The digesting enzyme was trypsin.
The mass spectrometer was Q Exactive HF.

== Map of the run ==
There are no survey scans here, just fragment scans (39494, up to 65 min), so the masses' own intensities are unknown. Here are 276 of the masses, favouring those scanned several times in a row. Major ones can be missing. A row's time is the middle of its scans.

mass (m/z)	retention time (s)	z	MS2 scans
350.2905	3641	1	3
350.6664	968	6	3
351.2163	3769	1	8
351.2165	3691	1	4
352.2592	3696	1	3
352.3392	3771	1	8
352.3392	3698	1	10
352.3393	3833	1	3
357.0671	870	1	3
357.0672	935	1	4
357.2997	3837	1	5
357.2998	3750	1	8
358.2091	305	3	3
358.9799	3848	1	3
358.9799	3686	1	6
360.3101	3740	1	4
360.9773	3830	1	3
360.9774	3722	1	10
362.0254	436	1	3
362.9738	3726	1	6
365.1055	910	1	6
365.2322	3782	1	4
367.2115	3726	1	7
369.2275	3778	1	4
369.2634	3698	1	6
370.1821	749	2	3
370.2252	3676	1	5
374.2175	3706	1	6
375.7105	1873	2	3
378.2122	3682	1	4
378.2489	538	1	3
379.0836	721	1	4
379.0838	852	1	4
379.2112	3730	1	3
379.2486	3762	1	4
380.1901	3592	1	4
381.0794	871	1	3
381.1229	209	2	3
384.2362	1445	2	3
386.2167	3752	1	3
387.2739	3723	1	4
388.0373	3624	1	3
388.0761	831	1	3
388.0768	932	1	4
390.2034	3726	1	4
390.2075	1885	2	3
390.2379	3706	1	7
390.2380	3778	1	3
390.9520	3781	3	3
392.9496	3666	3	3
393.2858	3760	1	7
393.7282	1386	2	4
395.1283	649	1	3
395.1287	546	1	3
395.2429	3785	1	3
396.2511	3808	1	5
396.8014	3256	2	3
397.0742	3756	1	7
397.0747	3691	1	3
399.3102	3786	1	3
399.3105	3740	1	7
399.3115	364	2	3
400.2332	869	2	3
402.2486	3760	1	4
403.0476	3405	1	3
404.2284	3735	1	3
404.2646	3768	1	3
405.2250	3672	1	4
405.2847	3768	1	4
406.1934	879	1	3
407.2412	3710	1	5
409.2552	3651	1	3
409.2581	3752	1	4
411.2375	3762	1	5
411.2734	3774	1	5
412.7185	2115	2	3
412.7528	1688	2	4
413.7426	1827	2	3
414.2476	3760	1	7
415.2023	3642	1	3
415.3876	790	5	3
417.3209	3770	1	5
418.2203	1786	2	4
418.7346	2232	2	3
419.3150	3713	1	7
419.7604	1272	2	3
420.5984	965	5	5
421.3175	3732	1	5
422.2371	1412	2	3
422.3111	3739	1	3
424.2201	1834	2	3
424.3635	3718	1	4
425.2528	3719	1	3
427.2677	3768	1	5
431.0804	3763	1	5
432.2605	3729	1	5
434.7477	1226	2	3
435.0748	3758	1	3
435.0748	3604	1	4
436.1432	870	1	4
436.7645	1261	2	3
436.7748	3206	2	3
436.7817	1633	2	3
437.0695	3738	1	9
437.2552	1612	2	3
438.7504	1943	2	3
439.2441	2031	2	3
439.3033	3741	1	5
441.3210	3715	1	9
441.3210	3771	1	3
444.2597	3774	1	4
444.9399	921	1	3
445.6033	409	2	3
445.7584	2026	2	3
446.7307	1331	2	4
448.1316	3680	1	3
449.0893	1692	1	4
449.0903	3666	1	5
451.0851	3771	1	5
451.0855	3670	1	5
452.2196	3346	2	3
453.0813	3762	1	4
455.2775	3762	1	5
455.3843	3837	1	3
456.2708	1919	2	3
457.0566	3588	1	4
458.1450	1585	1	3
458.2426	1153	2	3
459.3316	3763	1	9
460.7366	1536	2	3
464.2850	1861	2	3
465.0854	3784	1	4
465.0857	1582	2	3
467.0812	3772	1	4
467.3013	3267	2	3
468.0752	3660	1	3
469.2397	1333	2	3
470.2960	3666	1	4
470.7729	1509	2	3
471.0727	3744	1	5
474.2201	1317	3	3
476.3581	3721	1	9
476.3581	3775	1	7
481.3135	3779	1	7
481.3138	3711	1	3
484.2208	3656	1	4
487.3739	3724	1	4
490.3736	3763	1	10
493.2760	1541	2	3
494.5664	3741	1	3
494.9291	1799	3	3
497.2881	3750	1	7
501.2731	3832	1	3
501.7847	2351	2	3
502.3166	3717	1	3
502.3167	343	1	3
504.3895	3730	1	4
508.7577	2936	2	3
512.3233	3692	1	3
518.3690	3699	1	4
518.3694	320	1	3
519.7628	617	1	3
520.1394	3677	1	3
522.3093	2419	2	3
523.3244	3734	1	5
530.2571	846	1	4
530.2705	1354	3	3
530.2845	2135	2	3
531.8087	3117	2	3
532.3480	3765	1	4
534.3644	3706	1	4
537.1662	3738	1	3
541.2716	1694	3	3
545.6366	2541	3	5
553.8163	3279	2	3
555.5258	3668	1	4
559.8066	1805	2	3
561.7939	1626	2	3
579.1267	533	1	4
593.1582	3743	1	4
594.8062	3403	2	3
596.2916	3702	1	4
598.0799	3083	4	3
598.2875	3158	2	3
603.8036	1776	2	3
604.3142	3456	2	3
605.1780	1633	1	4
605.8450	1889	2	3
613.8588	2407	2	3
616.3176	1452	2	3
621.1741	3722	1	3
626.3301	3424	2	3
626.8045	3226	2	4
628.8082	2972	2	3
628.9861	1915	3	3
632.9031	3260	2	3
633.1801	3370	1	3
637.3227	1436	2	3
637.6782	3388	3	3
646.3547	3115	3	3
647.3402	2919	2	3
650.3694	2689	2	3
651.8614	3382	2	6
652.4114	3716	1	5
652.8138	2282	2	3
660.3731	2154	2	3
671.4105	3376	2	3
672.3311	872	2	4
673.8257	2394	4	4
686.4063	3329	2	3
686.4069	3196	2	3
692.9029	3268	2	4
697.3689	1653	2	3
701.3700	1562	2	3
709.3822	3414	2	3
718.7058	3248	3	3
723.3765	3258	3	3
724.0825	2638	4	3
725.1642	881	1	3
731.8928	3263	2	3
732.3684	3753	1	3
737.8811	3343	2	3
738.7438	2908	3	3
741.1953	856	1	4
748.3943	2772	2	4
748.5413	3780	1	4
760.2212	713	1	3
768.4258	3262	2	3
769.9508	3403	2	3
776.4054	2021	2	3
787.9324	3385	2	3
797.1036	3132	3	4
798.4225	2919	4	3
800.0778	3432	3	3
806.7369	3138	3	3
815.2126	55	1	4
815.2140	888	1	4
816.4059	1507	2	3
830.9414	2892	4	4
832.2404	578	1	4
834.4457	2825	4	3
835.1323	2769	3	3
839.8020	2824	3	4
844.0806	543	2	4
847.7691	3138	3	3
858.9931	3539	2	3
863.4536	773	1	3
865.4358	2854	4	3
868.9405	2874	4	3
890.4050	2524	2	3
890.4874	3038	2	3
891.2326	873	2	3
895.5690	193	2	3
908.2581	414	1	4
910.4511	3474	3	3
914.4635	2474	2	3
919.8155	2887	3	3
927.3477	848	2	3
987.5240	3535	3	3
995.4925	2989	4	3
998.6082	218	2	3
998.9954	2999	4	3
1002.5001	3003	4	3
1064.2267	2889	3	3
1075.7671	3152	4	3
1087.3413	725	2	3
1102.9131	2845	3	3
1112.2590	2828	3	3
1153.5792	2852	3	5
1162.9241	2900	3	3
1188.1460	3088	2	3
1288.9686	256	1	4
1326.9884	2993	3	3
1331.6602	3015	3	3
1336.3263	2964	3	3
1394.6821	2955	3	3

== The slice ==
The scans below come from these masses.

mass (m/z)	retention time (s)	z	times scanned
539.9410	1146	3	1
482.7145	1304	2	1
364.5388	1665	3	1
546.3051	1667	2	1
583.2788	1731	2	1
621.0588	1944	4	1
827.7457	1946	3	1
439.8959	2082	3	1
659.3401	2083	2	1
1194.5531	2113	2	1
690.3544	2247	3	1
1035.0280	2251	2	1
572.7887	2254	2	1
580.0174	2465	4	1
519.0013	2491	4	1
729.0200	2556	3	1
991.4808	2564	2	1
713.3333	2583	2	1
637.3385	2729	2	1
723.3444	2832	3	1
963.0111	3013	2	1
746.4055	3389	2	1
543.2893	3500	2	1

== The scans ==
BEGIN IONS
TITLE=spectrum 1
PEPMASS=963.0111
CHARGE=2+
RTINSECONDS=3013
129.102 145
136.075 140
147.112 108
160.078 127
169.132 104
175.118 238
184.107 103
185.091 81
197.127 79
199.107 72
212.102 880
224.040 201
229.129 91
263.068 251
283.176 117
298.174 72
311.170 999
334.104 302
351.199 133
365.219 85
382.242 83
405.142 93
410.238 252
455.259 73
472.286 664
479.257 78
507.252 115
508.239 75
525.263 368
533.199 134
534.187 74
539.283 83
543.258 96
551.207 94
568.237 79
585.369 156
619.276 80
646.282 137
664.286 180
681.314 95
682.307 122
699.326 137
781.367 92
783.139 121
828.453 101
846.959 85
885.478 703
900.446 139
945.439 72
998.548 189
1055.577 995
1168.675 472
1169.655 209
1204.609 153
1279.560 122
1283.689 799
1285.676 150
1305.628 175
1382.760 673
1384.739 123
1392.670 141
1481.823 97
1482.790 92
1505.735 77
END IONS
What each peak is:
175.118,y1 +R
472.286,y4 +PTV
585.369,y5 +L
828.453,y7 +NE
885.478,y8 +G
998.548,y9 +I
1055.577,y10 +G
1168.675,y11 +L
1283.689,y12 +D
1382.760,y13 +V
1481.823,y14 +V
846.959,y16(2+) +PN
543.258,b5
455.259,y4-NH3
298.174,int. PTV
311.170,int. PNV
410.238,int. PNVV
525.263,int. PNVVD
Peptide matches:
* MTPNVVDLGIGNELPTVR (very strong, 99%)
Looks chimeric with: M[Oxidation]DAAQLTEEGYYSVFGK (2+), giving y1 147.112, b2 263.068, b3 334.104, y3 351.199, b4 405.142, b5 533.199, b6 646.282, y12 1392.670

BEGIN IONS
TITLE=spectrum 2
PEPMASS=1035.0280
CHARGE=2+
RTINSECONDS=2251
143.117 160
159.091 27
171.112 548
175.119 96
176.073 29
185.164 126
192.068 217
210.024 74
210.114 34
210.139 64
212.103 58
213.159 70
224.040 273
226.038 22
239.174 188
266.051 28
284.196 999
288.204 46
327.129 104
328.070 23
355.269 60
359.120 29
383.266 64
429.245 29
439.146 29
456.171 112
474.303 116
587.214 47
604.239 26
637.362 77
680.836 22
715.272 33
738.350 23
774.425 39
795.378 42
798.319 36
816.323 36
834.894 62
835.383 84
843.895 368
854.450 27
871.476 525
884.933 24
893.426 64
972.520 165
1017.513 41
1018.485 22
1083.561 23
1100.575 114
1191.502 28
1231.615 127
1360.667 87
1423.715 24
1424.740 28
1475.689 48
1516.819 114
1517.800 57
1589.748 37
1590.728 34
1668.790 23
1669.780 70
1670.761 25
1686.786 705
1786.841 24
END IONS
What each peak is:
175.119,y1 +R
288.204,y2 +L
474.303,y4 +SV
637.362,y5 +Y
774.425,y6 +H
871.476,y7 +P
972.520,y8 +T
1100.575,y9 +Q
1231.615,y10 +M
1360.667,y11 +E
680.836,y11(2+)
1475.689,y12 +D
738.350,y12(2+)
1589.748,y13 +N
795.378,y13(2+)
1686.786,y14 +P
843.895,y14(2+)
893.426,y15(2+) +V
171.112,b2 +AV
284.196,b3 +I
383.266,b4 +V
854.450,y7-NH3
1083.561,y9-NH3
1668.790,y14-H2O
1669.780,y14-NH3
834.894,y14-H2O(2+)
835.383,y14-NH3(2+)
143.117,a2
355.269,a4
185.164,int. VI-CO
212.103,int. PN
213.159,int. VI
327.129,int. PND
359.120,int. NDE
456.171,int. PNDE
587.214,int. PNDEM
715.272,int. PNDEMQ
Peptide matches:
* AVIVPNDEMQTPHYSVLR (very strong, 99%)

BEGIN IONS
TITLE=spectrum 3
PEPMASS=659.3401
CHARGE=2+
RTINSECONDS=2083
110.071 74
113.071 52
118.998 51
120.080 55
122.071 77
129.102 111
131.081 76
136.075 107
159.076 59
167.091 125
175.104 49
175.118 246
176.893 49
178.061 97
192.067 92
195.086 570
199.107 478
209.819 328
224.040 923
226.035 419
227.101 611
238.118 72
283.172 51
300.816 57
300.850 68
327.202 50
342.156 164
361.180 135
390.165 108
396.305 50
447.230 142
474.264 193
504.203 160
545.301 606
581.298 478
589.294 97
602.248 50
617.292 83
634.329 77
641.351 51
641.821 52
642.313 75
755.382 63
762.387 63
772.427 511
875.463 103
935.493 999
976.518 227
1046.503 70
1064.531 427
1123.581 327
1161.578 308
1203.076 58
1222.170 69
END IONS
What each peak is:
175.118,y1 +R
634.329,y5
762.387,y6 +Q
875.463,y7 +L
976.518,y8 +T
1123.581,y9 +F
195.086,b2 +GH
342.156,b3 +F
167.091,a2
110.071,Imm-H
120.080,Imm-F
Peptide matches:
* GHFTLQMQSLR (very strong, 99%)
Looks chimeric with: GTPEYNIALGER (2+), giving b2 159.076, y3 361.180, y4 474.264, y5 545.301, y7 772.427, y8 935.493, y9 1064.531, y10 1161.578

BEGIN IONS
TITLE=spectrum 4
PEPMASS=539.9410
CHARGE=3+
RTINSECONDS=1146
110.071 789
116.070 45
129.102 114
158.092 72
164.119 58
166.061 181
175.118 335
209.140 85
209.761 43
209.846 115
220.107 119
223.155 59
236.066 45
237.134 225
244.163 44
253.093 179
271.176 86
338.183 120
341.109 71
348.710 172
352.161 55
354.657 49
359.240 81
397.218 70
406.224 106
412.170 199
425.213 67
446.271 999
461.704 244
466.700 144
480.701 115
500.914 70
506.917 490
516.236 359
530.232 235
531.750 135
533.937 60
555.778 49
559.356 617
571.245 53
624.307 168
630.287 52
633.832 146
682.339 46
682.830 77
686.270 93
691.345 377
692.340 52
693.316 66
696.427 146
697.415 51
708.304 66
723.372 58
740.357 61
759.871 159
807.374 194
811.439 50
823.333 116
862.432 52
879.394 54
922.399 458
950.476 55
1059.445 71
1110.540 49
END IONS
What each peak is:
175.118,y1 +R
359.240,y3 +AL
446.271,y4 +S
559.356,y5 +I
348.710,y6(2+) +H
811.439,y7 +D
406.224,y7(2+)
1110.540,y10 +PSD
555.778,y10(2+)
633.832,y11(2+) +R
691.345,y12(2+) +D
759.871,y13(2+) +H
506.917,y13(3+)
237.134,b2 +VH
352.161,b3 +D
692.340,b6 +RPS
807.374,b7 +D
922.399,b8 +D
461.704,b8(2+)
1059.445,b9 +H
530.232,b9(2+)
630.287,b11(2+) +IS
158.092,y1-NH3
271.176,y2-NH3
397.218,y7-H2O(2+)
682.339,y12-H2O(2+)
682.830,y12-NH3(2+)
209.140,a2
533.937,precursor-H2O(3+)
253.093,int. HD
338.183,int. HIS
110.071,Imm-H
Peptide matches:
* VHDRPSDDHISALR (very strong, 99%)

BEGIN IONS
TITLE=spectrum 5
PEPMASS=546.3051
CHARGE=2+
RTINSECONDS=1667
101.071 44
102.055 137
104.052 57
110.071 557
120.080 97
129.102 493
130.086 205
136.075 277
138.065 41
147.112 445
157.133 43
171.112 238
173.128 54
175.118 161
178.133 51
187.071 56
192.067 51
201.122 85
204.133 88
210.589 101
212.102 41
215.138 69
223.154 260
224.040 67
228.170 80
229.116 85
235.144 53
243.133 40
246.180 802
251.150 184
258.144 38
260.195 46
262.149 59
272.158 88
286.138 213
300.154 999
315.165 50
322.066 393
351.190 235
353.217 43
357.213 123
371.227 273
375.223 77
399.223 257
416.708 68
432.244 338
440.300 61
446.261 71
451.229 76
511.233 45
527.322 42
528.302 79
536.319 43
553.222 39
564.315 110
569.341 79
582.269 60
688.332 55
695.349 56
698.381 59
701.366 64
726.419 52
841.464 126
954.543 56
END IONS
What each peak is:
147.112,y1 +K
260.195,y2 +L
528.302,y4 +HM
841.464,y7 +AIE
954.543,y8 +L
251.150,b2 +HL
564.315,b5 +AIE
701.366,b6 +H
351.190,b6(2+)
416.708,b7(2+) +M
129.102,y1-H2O
130.086,y1-NH3
223.154,a2
536.319,a5
451.229,int. AIEH
511.233,int. IEHM
102.055,Imm-E
104.052,Imm-M
110.071,Imm-H
Peptide matches:
* HLAIEHMLK (very strong, 99%)

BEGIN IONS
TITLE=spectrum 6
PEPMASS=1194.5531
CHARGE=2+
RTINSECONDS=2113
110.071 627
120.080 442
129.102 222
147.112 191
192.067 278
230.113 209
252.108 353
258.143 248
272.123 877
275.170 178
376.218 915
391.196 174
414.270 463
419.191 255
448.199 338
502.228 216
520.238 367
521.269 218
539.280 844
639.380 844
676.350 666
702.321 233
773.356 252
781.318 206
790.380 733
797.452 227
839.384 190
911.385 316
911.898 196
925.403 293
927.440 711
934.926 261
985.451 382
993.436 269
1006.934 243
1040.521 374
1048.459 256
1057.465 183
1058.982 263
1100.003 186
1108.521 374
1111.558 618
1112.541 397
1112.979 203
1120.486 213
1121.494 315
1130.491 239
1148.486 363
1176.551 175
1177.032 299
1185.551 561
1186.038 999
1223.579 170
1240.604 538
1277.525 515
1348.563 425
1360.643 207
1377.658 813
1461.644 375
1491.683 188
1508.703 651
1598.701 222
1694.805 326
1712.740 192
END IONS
What each peak is:
147.112,y1 +K
275.170,y2 +Q
376.218,y3 +T
539.280,y4 +Y
790.380,y6 +NH
927.440,y7 +H
1040.521,y8 +L
1111.558,y9 +A
1240.604,y10 +E
1377.658,y11 +H
1508.703,y12 +M
1694.805,y14 +SV
934.926,y15(2+) +C[+71.0371]
985.451,y16(2+) +T
1058.982,y17(2+) +F
1108.521,y18(2+) +V
272.123,b3 +GDV
419.191,b4 +F
520.238,b5 +T
781.318,b7 +C[+71.0371]S
1148.486,b10 +VMH
1277.525,b11 +E
1348.563,b12 +A
1461.644,b13 +L
1598.701,b14 +H
1712.740,b15 +N
925.403,b16(2+) +H
1006.934,b17(2+) +Y
1057.465,b18(2+) +T
1121.494,b19(2+) +Q
129.102,y1-H2O
258.143,y2-NH3
521.269,y4-H2O
773.356,y6-NH3
1223.579,y10-NH3
1360.643,y11-NH3
1491.683,y12-NH3
839.384,y14-NH3(2+)
1100.003,y18-NH3(2+)
502.228,b5-H2O
1048.459,b18-H2O(2+)
1112.979,b19-NH3(2+)
391.196,a4
1120.486,a10
1186.038,precursor-NH3(2+)
230.113,int. TQ
252.108,int. HN
110.071,Imm-H
120.080,Imm-F
Peptide matches:
* GDVFTC[+71.0371]SVMHEALHNHYTQK (strong, 90%)

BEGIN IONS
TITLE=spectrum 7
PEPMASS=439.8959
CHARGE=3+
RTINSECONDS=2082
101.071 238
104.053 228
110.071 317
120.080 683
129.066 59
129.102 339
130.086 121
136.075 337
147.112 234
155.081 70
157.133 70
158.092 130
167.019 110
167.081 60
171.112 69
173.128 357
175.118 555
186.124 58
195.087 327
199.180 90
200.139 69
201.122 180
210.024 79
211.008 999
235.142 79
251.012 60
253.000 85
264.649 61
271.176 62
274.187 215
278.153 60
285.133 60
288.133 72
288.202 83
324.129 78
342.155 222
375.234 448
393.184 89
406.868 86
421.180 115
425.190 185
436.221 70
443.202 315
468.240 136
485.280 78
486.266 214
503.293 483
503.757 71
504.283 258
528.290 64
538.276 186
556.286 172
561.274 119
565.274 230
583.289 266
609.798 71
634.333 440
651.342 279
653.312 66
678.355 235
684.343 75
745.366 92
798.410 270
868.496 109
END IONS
The same neutral mass as scan 3, at another charge and at about the same time. The peaks in common include that scan's b2, b3, y1 and y5.
What each peak is:
175.118,y1 +R
288.202,y2 +L
375.234,y3 +S
503.293,y4 +Q
634.333,y5 +M
195.087,b2 +GH
342.155,b3 +F
443.202,b4 +T
556.286,b5 +L
684.343,b6 +Q
158.092,y1-NH3
271.176,y2-NH3
485.280,y4-H2O
486.266,y4-NH3
745.366,y6-NH3
425.190,b4-H2O
538.276,b5-H2O
528.290,a5
173.128,int. SL-CO
201.122,int. SL
285.133,int. HF
101.071,Imm-Q
104.053,Imm-M
110.071,Imm-H
120.080,Imm-F
Peptide matches:
* GHFTLQMQSLR (very strong, 99%)

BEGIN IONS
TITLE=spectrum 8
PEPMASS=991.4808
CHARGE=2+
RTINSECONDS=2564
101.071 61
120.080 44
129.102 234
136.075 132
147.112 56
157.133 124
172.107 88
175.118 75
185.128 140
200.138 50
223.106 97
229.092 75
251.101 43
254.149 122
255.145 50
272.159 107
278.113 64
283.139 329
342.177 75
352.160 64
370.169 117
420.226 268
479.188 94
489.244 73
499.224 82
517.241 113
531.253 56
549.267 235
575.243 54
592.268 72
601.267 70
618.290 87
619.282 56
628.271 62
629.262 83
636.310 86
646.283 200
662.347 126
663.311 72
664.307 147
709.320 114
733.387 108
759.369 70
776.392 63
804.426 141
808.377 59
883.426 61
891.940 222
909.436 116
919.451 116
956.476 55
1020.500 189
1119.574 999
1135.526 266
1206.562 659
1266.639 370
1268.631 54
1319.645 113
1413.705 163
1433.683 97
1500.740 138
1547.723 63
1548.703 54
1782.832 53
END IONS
What each peak is:
147.112,y1 +K
420.226,y3 +C[+71.0371]V
662.347,y5 +LE
733.387,y6 +A
804.426,y7 +A
919.451,y8 +D
1020.500,y9 +T
1135.526,y10 +D
1206.562,y11 +A
1319.645,y12 +I
1547.723,y14 +NN
185.128,b2 +AL
272.159,b3 +S
549.267,b5 +YN
663.311,b6 +N
776.392,b7 +I
1433.683,b14
129.102,y1-H2O
254.149,b3-H2O
531.253,b5-H2O
646.283,b6-NH3
759.369,b7-NH3
157.133,a2
223.106,int. SY-CO
229.092,int. NN
251.101,int. SY
278.113,int. YN
342.177,int. NNI
479.188,int. SYNN
136.075,Imm-Y
Peptide matches:
* ALSYNNIADTDAALEC[+71.0371]VK (strong, 90%)
Looks chimeric with: AKPGQSFFPLTVNYQER (2+), giving y1 175.118, b2 200.138, y5 709.320, y7 909.436, y9 1119.574, y10 1266.639, y11 1413.705, y12 1500.740

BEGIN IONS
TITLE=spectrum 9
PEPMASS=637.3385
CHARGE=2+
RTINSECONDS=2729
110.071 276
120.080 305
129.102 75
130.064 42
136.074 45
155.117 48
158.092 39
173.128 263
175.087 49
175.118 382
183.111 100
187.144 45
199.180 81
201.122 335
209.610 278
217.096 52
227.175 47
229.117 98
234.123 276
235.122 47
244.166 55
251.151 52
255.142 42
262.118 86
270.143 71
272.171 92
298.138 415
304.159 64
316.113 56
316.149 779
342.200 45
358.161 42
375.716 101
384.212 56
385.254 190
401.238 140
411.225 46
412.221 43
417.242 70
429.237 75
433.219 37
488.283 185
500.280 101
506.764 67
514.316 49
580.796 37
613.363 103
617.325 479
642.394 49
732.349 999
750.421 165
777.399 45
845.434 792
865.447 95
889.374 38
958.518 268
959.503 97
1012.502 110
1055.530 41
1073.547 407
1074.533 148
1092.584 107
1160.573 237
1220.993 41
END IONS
What each peak is:
175.118,y1 +R
304.159,y2 +E
417.242,y3 +I
488.283,y4 +A
617.325,y5 +E
732.349,y6 +D
845.434,y7 +L
958.518,y8 +L
1073.547,y9 +D
1160.573,y10 +S
580.796,y10(2+)
201.122,b2 +LS
316.149,b3 +D
429.237,b4 +L
158.092,y1-NH3
358.161,y6-NH3(2+)
1055.530,y9-H2O
183.111,b2-H2O
298.138,b3-H2O
411.225,b4-H2O
173.128,a2
401.238,a4
199.180,int. LL-CO
227.175,int. LL
229.117,int. DL
316.113,int. DEA
342.200,int. DLL
Peptide matches:
* LSDLLDEAIER (very strong, 99%)

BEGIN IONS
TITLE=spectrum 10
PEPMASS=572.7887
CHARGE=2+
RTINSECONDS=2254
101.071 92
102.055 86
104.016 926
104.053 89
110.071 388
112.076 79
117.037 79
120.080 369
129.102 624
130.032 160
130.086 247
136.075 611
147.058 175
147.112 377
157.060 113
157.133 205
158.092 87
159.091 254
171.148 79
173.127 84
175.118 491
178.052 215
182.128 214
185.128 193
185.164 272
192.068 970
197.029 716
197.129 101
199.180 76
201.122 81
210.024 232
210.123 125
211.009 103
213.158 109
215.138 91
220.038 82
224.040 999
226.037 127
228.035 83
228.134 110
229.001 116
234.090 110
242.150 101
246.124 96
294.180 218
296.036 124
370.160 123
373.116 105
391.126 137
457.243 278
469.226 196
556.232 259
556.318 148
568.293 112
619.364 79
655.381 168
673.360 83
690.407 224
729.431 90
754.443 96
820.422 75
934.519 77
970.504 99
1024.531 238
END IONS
What each peak is:
147.112,y1 +K
294.180,y2 +F
457.243,y3 +Y
655.381,y5 +VV
754.443,y6 +V
391.126,b3 +C[+71.0371]SE
129.102,y1-H2O
130.086,y1-NH3
373.116,b3-H2O
147.058,a1
234.090,a2
102.055,Imm-E
120.080,Imm-F
136.075,Imm-Y
Peptide matches:
* C[+71.0371]SEVVVYFK (strong, 90%)

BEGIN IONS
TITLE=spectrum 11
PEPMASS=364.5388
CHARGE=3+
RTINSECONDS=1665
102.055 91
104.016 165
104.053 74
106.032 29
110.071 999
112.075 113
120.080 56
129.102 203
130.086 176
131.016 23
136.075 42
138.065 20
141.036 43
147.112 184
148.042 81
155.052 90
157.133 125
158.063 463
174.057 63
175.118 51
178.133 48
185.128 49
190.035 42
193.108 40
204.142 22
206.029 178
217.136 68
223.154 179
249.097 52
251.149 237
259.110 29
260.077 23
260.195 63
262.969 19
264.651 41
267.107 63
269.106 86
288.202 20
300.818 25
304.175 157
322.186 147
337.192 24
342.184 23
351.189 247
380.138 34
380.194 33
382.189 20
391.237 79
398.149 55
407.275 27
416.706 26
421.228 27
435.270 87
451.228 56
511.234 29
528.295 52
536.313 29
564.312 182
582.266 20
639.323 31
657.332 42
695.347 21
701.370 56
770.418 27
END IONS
Same neutral mass as scan 5, in a different charge state and at about the same time. The peaks in common include scan 5's b2, b5, b6, b6(2+), b7(2+), y1, y2 and y4.
What each peak is:
147.112,y1 +K
260.195,y2 +L
391.237,y3 +M
528.295,y4 +H
264.651,y4(2+)
657.332,y5 +E
770.418,y6 +I
421.228,y7(2+) +A
251.149,b2 +HL
322.186,b3 +A
435.270,b4 +I
564.312,b5 +E
701.370,b6 +H
351.189,b6(2+)
416.706,b7(2+) +M
129.102,y1-H2O
130.086,y1-NH3
639.323,y5-H2O
304.175,b3-H2O
342.184,b6-H2O(2+)
223.154,a2
407.275,a4
536.313,a5
157.133,int. LA-CO
185.128,int. LA
249.097,int. EH-H2O
267.107,int. EH
269.106,int. HM
380.138,int. EHM-H2O
380.194,int. IEH
382.189,int. HML
398.149,int. EHM
451.228,int. AIEH
511.234,int. IEHM
102.055,Imm-E
104.053,Imm-M
110.071,Imm-H
Peptide matches:
* HLAIEHMLK (very strong, 99%)

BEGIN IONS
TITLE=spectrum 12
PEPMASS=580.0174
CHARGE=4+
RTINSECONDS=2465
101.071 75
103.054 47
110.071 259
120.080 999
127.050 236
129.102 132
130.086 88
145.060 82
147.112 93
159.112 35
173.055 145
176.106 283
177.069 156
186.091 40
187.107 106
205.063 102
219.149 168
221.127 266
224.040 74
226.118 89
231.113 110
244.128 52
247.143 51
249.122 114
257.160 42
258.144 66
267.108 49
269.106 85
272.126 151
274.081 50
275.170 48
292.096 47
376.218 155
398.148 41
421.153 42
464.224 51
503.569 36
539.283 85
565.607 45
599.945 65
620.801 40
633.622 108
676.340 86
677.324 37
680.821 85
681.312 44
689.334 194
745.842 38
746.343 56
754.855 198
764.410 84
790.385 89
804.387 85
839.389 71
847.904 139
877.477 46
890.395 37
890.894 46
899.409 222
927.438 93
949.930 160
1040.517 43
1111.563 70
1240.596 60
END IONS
Against scan 6, the neutral mass is about 71.05 Da lighter. The peaks in common include that scan's y2, y3, y4, y6, y7, y8, y9 and y10. Moved by the same mass, divided by the ion's charge: scan 6's y15(2+) to 899.409, y16(2+) to 949.930.
What each peak is:
147.112,y1 +K
275.170,y2 +Q
376.218,y3 +T
539.283,y4 +Y
676.340,y5 +H
226.118,y5(3+)
790.385,y6 +N
927.438,y7 +H
464.224,y7(2+)
1040.517,y8 +L
1111.563,y9 +A
1240.596,y10 +E
620.801,y10(2+)
689.334,y11(2+) +H
754.855,y12(2+) +M
503.569,y12(3+)
804.387,y13(2+) +V
847.904,y14(2+) +S
565.607,y14(3+)
899.409,y15(2+) +C
599.945,y15(3+)
949.930,y16(2+) +T
633.622,y16(3+)
173.055,b2 +GD
272.126,b3 +V
129.102,y1-H2O
130.086,y1-NH3
257.160,y2-H2O
258.144,y2-NH3
680.821,y11-NH3(2+)
745.842,y12-H2O(2+)
746.343,y12-NH3(2+)
839.389,y14-NH3(2+)
890.395,y15-H2O(2+)
890.894,y15-NH3(2+)
145.060,a2
244.128,a3
159.112,int. SV-CO
177.069,int. TC-CO
187.107,int. SV
205.063,int. TC
219.149,int. VF-CO
221.127,int. FT-CO
231.113,int. FT-H2O
247.143,int. VF
249.122,int. FT
267.108,int. HE
269.106,int. MH
292.096,int. TCS
398.148,int. MHE
421.153,int. CSVM
101.071,Imm-Q
110.071,Imm-H
120.080,Imm-F
Peptide matches:
* GDVFTCSVMHEALHNHYTQK (strong, 90%)

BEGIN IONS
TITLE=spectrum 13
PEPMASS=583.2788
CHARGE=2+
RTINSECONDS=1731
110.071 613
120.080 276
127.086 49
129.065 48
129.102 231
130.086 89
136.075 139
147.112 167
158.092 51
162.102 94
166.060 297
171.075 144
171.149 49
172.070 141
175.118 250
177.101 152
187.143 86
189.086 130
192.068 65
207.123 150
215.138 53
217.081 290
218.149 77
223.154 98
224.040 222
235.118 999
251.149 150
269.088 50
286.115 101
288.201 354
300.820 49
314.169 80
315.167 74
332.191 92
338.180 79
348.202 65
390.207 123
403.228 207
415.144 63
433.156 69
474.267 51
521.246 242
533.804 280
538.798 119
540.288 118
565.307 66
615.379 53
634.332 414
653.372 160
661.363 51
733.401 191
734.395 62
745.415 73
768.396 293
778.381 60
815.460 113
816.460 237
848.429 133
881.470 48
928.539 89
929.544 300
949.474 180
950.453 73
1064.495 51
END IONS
What each peak is:
175.118,y1 +R
390.207,y3 +SQ
521.246,y4 +M
634.332,y5 +L
733.401,y6 +V
848.429,y7 +D
949.474,y8 +T
1064.495,y9 +D
217.081,b2 +TD
433.156,b4 +TD
158.092,y1-NH3
415.144,b4-H2O
189.086,a2
Peptide matches:
* TDTDVLMSQR (very strong, 99%)
Looks chimeric with: PHLAELVANAK (2+), giving y1 147.112, y2 218.149, b2 235.118, y3 332.191, b3 348.202, y4 403.228, y6 615.379, b6 661.363, y8 815.460, y9 928.539

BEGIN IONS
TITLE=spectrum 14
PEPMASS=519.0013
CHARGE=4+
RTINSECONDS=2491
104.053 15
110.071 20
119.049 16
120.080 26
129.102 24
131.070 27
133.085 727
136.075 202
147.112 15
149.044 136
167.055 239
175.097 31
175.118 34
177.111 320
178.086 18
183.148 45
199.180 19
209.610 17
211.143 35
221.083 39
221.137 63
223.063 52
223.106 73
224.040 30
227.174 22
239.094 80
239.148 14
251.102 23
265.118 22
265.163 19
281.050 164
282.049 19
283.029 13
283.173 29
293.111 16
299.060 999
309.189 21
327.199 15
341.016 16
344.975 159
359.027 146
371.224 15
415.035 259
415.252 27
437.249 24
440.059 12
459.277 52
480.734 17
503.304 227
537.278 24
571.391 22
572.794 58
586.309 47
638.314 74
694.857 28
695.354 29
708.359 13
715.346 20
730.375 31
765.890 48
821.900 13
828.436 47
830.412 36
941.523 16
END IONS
What each peak is:
175.118,y1 +R
437.249,y3 +VY
480.734,y7(2+)
537.278,y8(2+) +L
572.794,y9(2+) +A
638.314,y10(2+) +M
694.857,y11(2+) +L
730.375,y12(2+) +A
765.890,y13(2+) +A
830.412,y14(2+) +E
251.102,b2 +YS
821.900,y14-NH3(2+)
223.106,a2
104.053,Imm-M
110.071,Imm-H
136.075,Imm-Y
695.354,y11(2+) M+1
Peptide matches:
* YSYEAALMALHDRDVYR (strong, 90%)

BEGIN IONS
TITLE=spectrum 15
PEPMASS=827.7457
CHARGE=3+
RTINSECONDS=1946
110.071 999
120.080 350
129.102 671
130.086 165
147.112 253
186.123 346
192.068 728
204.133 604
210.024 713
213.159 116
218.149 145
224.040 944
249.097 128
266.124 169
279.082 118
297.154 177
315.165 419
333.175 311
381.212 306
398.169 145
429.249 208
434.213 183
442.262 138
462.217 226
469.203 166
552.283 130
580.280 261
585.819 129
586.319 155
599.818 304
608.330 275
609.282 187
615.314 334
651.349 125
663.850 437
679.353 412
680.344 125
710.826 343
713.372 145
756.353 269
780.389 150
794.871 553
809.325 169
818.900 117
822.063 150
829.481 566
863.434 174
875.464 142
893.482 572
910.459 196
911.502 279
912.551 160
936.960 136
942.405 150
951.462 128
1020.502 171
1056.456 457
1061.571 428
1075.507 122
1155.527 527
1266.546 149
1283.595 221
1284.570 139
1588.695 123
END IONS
What each peak is:
147.112,y1 +K
204.133,y2 +G
333.175,y3 +E
462.217,y4 +E
609.282,y5 +F
756.353,y6 +F
942.405,y8 +AD
1056.456,y9 +N
1155.527,y10 +V
1283.595,y11 +Q
710.826,y12(2+) +H
794.871,y14(2+) +PA
951.462,y17(2+) +VTI
186.123,b2 +GK
315.165,b3 +E
580.280,b5 +QH
679.353,b6 +V
780.389,b7 +T
893.482,b8 +I
1061.571,b10 +PA
599.818,b11(2+) +H
663.850,b12(2+) +Q
713.372,b13(2+) +V
863.434,b16(2+) +NAD
936.960,b17(2+) +F
129.102,y1-H2O
130.086,y1-NH3
1266.546,y11-NH3
1075.507,y19-NH3(2+)
297.154,b3-H2O
875.464,b8-H2O
552.283,a5
822.063,precursor-NH3(3+)
266.124,int. QH
434.213,int. PAHQ
110.071,Imm-H
120.080,Imm-F
Peptide matches:
* GKEQHVTIPAHQVNADFFEEGK (very strong, 99%)

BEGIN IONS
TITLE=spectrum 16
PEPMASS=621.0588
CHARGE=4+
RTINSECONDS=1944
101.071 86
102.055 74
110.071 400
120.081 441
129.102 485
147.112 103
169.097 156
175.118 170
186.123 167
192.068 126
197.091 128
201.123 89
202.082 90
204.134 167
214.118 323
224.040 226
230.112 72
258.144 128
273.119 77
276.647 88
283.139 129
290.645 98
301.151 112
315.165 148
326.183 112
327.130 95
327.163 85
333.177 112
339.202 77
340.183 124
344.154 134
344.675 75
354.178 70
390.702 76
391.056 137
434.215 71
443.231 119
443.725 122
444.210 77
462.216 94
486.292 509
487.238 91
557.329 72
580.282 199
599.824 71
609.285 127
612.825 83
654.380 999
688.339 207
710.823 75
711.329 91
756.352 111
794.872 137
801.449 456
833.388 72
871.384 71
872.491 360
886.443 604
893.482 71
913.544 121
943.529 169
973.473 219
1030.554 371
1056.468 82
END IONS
Same neutral mass as scan 15, in a different charge state and at about the same time. The peaks in common include that scan's y2, y3, y4, y5, y6, y9, y12(2+) and y14(2+).
What each peak is:
147.112,y1 +K
204.134,y2 +G
333.177,y3 +E
462.216,y4 +E
609.285,y5 +F
756.352,y6 +F
871.384,y7 +D
1056.468,y9 +NA
710.823,y12(2+) +HQV
794.872,y14(2+) +PA
186.123,b2 +GK
315.165,b3 +E
580.282,b5 +QH
290.645,b5(2+)
340.183,b6(2+) +V
390.702,b7(2+) +T
893.482,b8 +I
599.824,b11(2+) +PAH
129.102,y1-H2O
444.210,y4-H2O
169.097,b2-NH3
434.215,int. PAHQ
101.071,Imm-Q
102.055,Imm-E
110.071,Imm-H
120.081,Imm-F
711.329,y12(2+) M+1
Peptide matches:
* GKEQHVTIPAHQVNADFFEEGK (very strong, 99%)

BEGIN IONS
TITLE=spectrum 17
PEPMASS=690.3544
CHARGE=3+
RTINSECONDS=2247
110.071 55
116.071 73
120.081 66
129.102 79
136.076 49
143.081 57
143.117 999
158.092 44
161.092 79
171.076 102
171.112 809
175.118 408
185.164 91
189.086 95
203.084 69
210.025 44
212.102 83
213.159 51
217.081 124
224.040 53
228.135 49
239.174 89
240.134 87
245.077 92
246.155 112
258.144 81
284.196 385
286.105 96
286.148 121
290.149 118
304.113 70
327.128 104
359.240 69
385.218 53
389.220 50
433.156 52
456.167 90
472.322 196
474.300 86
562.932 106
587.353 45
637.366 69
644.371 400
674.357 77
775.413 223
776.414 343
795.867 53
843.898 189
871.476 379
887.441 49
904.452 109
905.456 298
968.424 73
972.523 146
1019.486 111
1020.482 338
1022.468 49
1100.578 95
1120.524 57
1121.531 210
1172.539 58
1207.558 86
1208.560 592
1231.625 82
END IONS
The same neutral mass as scan 2, at another charge and at about the same time. The peaks in common include scan 2's y1, y4, y5, y7, y8, y9, y10 and y14(2+).
What each peak is:
175.118,y1 +R
474.300,y4 +SVL
637.366,y5 +Y
871.476,y7 +PH
972.523,y8 +T
1100.578,y9 +Q
1231.625,y10 +M
843.898,y14(2+)
171.112,b2 +AV
284.196,b3 +I
158.092,y1-NH3
143.117,a2
327.128,int. PND
110.071,Imm-H
136.076,Imm-Y
Peptide matches:
* AVIVPNDEMQTPHYSVLR (very strong, 99%)
Looks chimeric with: AVSTDEMGDIIAR (2+), giving y2 246.155, b3 258.144, y3 359.240, y4 472.322, y5 587.353, y6 644.371, y7 775.413, y8 904.452, y9 1019.486, y10 1120.524, y11 1207.558

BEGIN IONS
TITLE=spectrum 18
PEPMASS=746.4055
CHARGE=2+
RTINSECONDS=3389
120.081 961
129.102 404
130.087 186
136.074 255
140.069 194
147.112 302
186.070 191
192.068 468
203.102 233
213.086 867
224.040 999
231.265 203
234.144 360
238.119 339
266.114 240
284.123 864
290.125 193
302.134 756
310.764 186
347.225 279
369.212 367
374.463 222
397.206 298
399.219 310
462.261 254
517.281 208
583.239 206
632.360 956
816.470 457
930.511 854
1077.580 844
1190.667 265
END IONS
What each peak is:
147.112,y1 +K
234.144,y2 +S
347.225,y3 +L
462.261,y4 +D
632.360,y6 +GL
816.470,y8 +AL
930.511,y9 +N
1077.580,y10 +F
1190.667,y11 +L
302.134,b3 +ETA
129.102,y1-H2O
130.087,y1-NH3
213.086,b2-H2O
284.123,b3-H2O
397.206,b4-H2O
203.102,a2
399.219,int. LGLD
120.081,Imm-F
Peptide matches:
* ETALFNALGLDLSK (very strong, 99%)

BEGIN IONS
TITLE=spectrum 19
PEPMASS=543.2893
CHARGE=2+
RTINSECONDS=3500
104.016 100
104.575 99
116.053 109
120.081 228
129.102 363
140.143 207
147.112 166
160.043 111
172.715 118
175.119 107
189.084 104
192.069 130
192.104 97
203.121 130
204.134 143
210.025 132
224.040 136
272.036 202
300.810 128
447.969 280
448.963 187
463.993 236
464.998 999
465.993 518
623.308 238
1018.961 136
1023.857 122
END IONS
What each peak is: no ion series assigned
Peptide matches: unassigned

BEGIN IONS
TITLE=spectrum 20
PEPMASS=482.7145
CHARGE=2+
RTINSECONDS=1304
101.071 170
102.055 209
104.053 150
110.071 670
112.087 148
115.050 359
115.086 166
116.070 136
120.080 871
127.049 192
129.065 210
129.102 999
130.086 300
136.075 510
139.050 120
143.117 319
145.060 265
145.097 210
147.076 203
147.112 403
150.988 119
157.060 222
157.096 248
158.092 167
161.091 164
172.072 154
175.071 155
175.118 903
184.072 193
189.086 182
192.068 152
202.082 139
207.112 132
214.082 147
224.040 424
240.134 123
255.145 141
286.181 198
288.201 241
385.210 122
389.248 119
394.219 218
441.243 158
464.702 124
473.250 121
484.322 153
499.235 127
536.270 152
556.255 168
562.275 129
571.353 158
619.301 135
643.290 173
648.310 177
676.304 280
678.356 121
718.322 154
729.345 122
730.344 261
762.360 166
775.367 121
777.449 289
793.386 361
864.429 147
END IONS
What each peak is: no ion series assigned
Peptide matches: no confident match

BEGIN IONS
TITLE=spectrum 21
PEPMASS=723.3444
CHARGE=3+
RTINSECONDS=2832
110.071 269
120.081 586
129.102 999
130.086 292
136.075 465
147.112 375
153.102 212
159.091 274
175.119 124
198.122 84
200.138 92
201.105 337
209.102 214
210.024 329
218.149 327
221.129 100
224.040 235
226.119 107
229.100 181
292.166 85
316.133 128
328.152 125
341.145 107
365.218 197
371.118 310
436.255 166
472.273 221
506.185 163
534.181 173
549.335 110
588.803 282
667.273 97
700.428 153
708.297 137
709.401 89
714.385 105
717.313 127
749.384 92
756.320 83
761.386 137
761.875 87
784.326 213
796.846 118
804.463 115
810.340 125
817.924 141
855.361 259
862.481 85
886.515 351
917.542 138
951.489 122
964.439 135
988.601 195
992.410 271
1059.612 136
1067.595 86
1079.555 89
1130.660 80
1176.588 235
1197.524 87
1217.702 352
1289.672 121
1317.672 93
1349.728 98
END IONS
What each peak is:
147.112,y1 +K
218.149,y2 +A
365.218,y3 +F
436.255,y4 +A
549.335,y5 +L
951.489,y8 +DTW
1079.555,y9 +Q
1176.588,y10 +P
588.803,y10(2+)
761.386,y13(2+) +HAH
817.924,y14(2+) +L
371.118,b4
534.181,b5 +Y
784.326,b7 +LH
855.361,b8 +A
992.410,b9 +H
717.313,b13(2+)
810.340,b14(2+) +W
129.102,y1-H2O
130.086,y1-NH3
200.138,y2-H2O
708.297,b13-H2O(2+)
506.185,a5
198.122,int. PQ-CO
209.102,int. HA
226.119,int. PQ
341.145,int. PQD
110.071,Imm-H
120.081,Imm-F
136.075,Imm-Y
159.091,Imm-W
Peptide matches:
* [Gln->pyro-Glu]-QGSDYLHAHPQDTWLAFAK (very strong, 99%)

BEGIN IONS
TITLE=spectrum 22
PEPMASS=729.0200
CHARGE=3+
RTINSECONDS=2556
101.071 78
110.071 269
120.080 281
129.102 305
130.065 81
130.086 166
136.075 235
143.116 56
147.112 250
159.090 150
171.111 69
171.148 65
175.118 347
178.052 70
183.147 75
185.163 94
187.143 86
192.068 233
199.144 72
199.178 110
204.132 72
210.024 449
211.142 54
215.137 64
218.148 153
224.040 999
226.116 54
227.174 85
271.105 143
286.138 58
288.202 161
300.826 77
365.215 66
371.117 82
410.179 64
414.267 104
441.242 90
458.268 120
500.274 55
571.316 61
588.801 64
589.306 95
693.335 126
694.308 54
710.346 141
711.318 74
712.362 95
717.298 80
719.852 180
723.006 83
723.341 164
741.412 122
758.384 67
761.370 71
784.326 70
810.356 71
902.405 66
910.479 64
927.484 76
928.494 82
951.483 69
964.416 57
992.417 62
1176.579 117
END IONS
Compared with scan 21, the neutral mass is about 17.03 Da heavier. Shared peaks include that scan's y1, y2, y3, y8, y10(2+) and y13(2+).
What each peak is:
147.112,y1 +K
218.148,y2 +A
365.215,y3 +F
951.483,y8
588.801,y10(2+) +PQ
761.370,y13(2+) +HAH
129.102,y1-H2O
130.086,y1-NH3
371.117,b4-NH3
784.326,b7-NH3
992.417,b9-NH3
717.298,b13-NH3(2+)
902.405,b16-NH3(2+)
101.071,a1
723.006,precursor-H2O(3+)
723.341,precursor-NH3(3+)
110.071,Imm-H
120.080,Imm-F
136.075,Imm-Y
159.090,Imm-W
Peptide matches:
* QGSDYLHAHPQDTWLAFAK (strong, 90%)

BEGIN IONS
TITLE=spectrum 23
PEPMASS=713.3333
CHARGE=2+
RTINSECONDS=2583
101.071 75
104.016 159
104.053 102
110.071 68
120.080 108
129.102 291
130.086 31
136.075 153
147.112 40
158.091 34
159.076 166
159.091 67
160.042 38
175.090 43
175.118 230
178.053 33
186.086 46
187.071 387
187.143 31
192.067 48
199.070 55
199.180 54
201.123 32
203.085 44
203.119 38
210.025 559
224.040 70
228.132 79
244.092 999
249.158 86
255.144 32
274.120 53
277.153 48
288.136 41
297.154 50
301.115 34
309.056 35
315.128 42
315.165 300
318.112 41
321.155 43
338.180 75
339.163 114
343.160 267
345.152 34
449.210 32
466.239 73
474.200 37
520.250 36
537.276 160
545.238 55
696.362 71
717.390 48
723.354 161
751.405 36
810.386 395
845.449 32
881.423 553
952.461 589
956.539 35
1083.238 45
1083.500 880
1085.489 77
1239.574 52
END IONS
What each peak is:
175.118,y1 +R
338.180,y2 +Y
466.239,y3 +Q
537.276,y4 +A
723.354,y5 +W
810.386,y6 +S
881.423,y7 +A
952.461,y8 +A
1083.500,y9 +M
187.071,b2 +DA
244.092,b3 +G
343.160,b4 +V
474.200,b5 +M
545.238,b6 +A
158.091,y1-NH3
321.155,y2-NH3
449.210,y3-NH3
520.250,y4-NH3
159.076,a2
315.165,a4
175.090,int. MA-CO
203.085,int. MA
228.132,int. AGV
274.120,int. SW
288.136,int. GVM
345.152,int. ASW
101.071,Imm-Q
104.053,Imm-M
136.075,Imm-Y
159.091,Imm-W
Peptide matches:
* DAGVMAASWAQYR (very strong, 99%)

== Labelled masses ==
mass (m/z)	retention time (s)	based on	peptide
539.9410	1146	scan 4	VHDRPSDDHISALR
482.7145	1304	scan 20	not assigned
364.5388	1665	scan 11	HLAIEHMLK
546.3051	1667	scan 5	HLAIEHMLK
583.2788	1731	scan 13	TDTDVLMSQR
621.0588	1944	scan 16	GKEQHVTIPAHQVNADFFEEGK
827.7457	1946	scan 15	GKEQHVTIPAHQVNADFFEEGK
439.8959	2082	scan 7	GHFTLQMQSLR
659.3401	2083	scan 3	GHFTLQMQSLR
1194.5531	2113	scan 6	GDVFTC[+71.0371]SVMHEALHNHYTQK
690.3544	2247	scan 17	AVIVPNDEMQTPHYSVLR
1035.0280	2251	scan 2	AVIVPNDEMQTPHYSVLR
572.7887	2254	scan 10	C[+71.0371]SEVVVYFK
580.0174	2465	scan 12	GDVFTCSVMHEALHNHYTQK
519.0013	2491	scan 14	YSYEAALMALHDRDVYR
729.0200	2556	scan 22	QGSDYLHAHPQDTWLAFAK
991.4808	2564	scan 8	ALSYNNIADTDAALEC[+71.0371]VK
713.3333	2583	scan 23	DAGVMAASWAQYR
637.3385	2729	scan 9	LSDLLDEAIER
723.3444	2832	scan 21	[Gln->pyro-Glu]-QGSDYLHAHPQDTWLAFAK
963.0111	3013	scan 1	MTPNVVDLGIGNELPTVR
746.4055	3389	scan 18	ETALFNALGLDLSK
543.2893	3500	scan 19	not assigned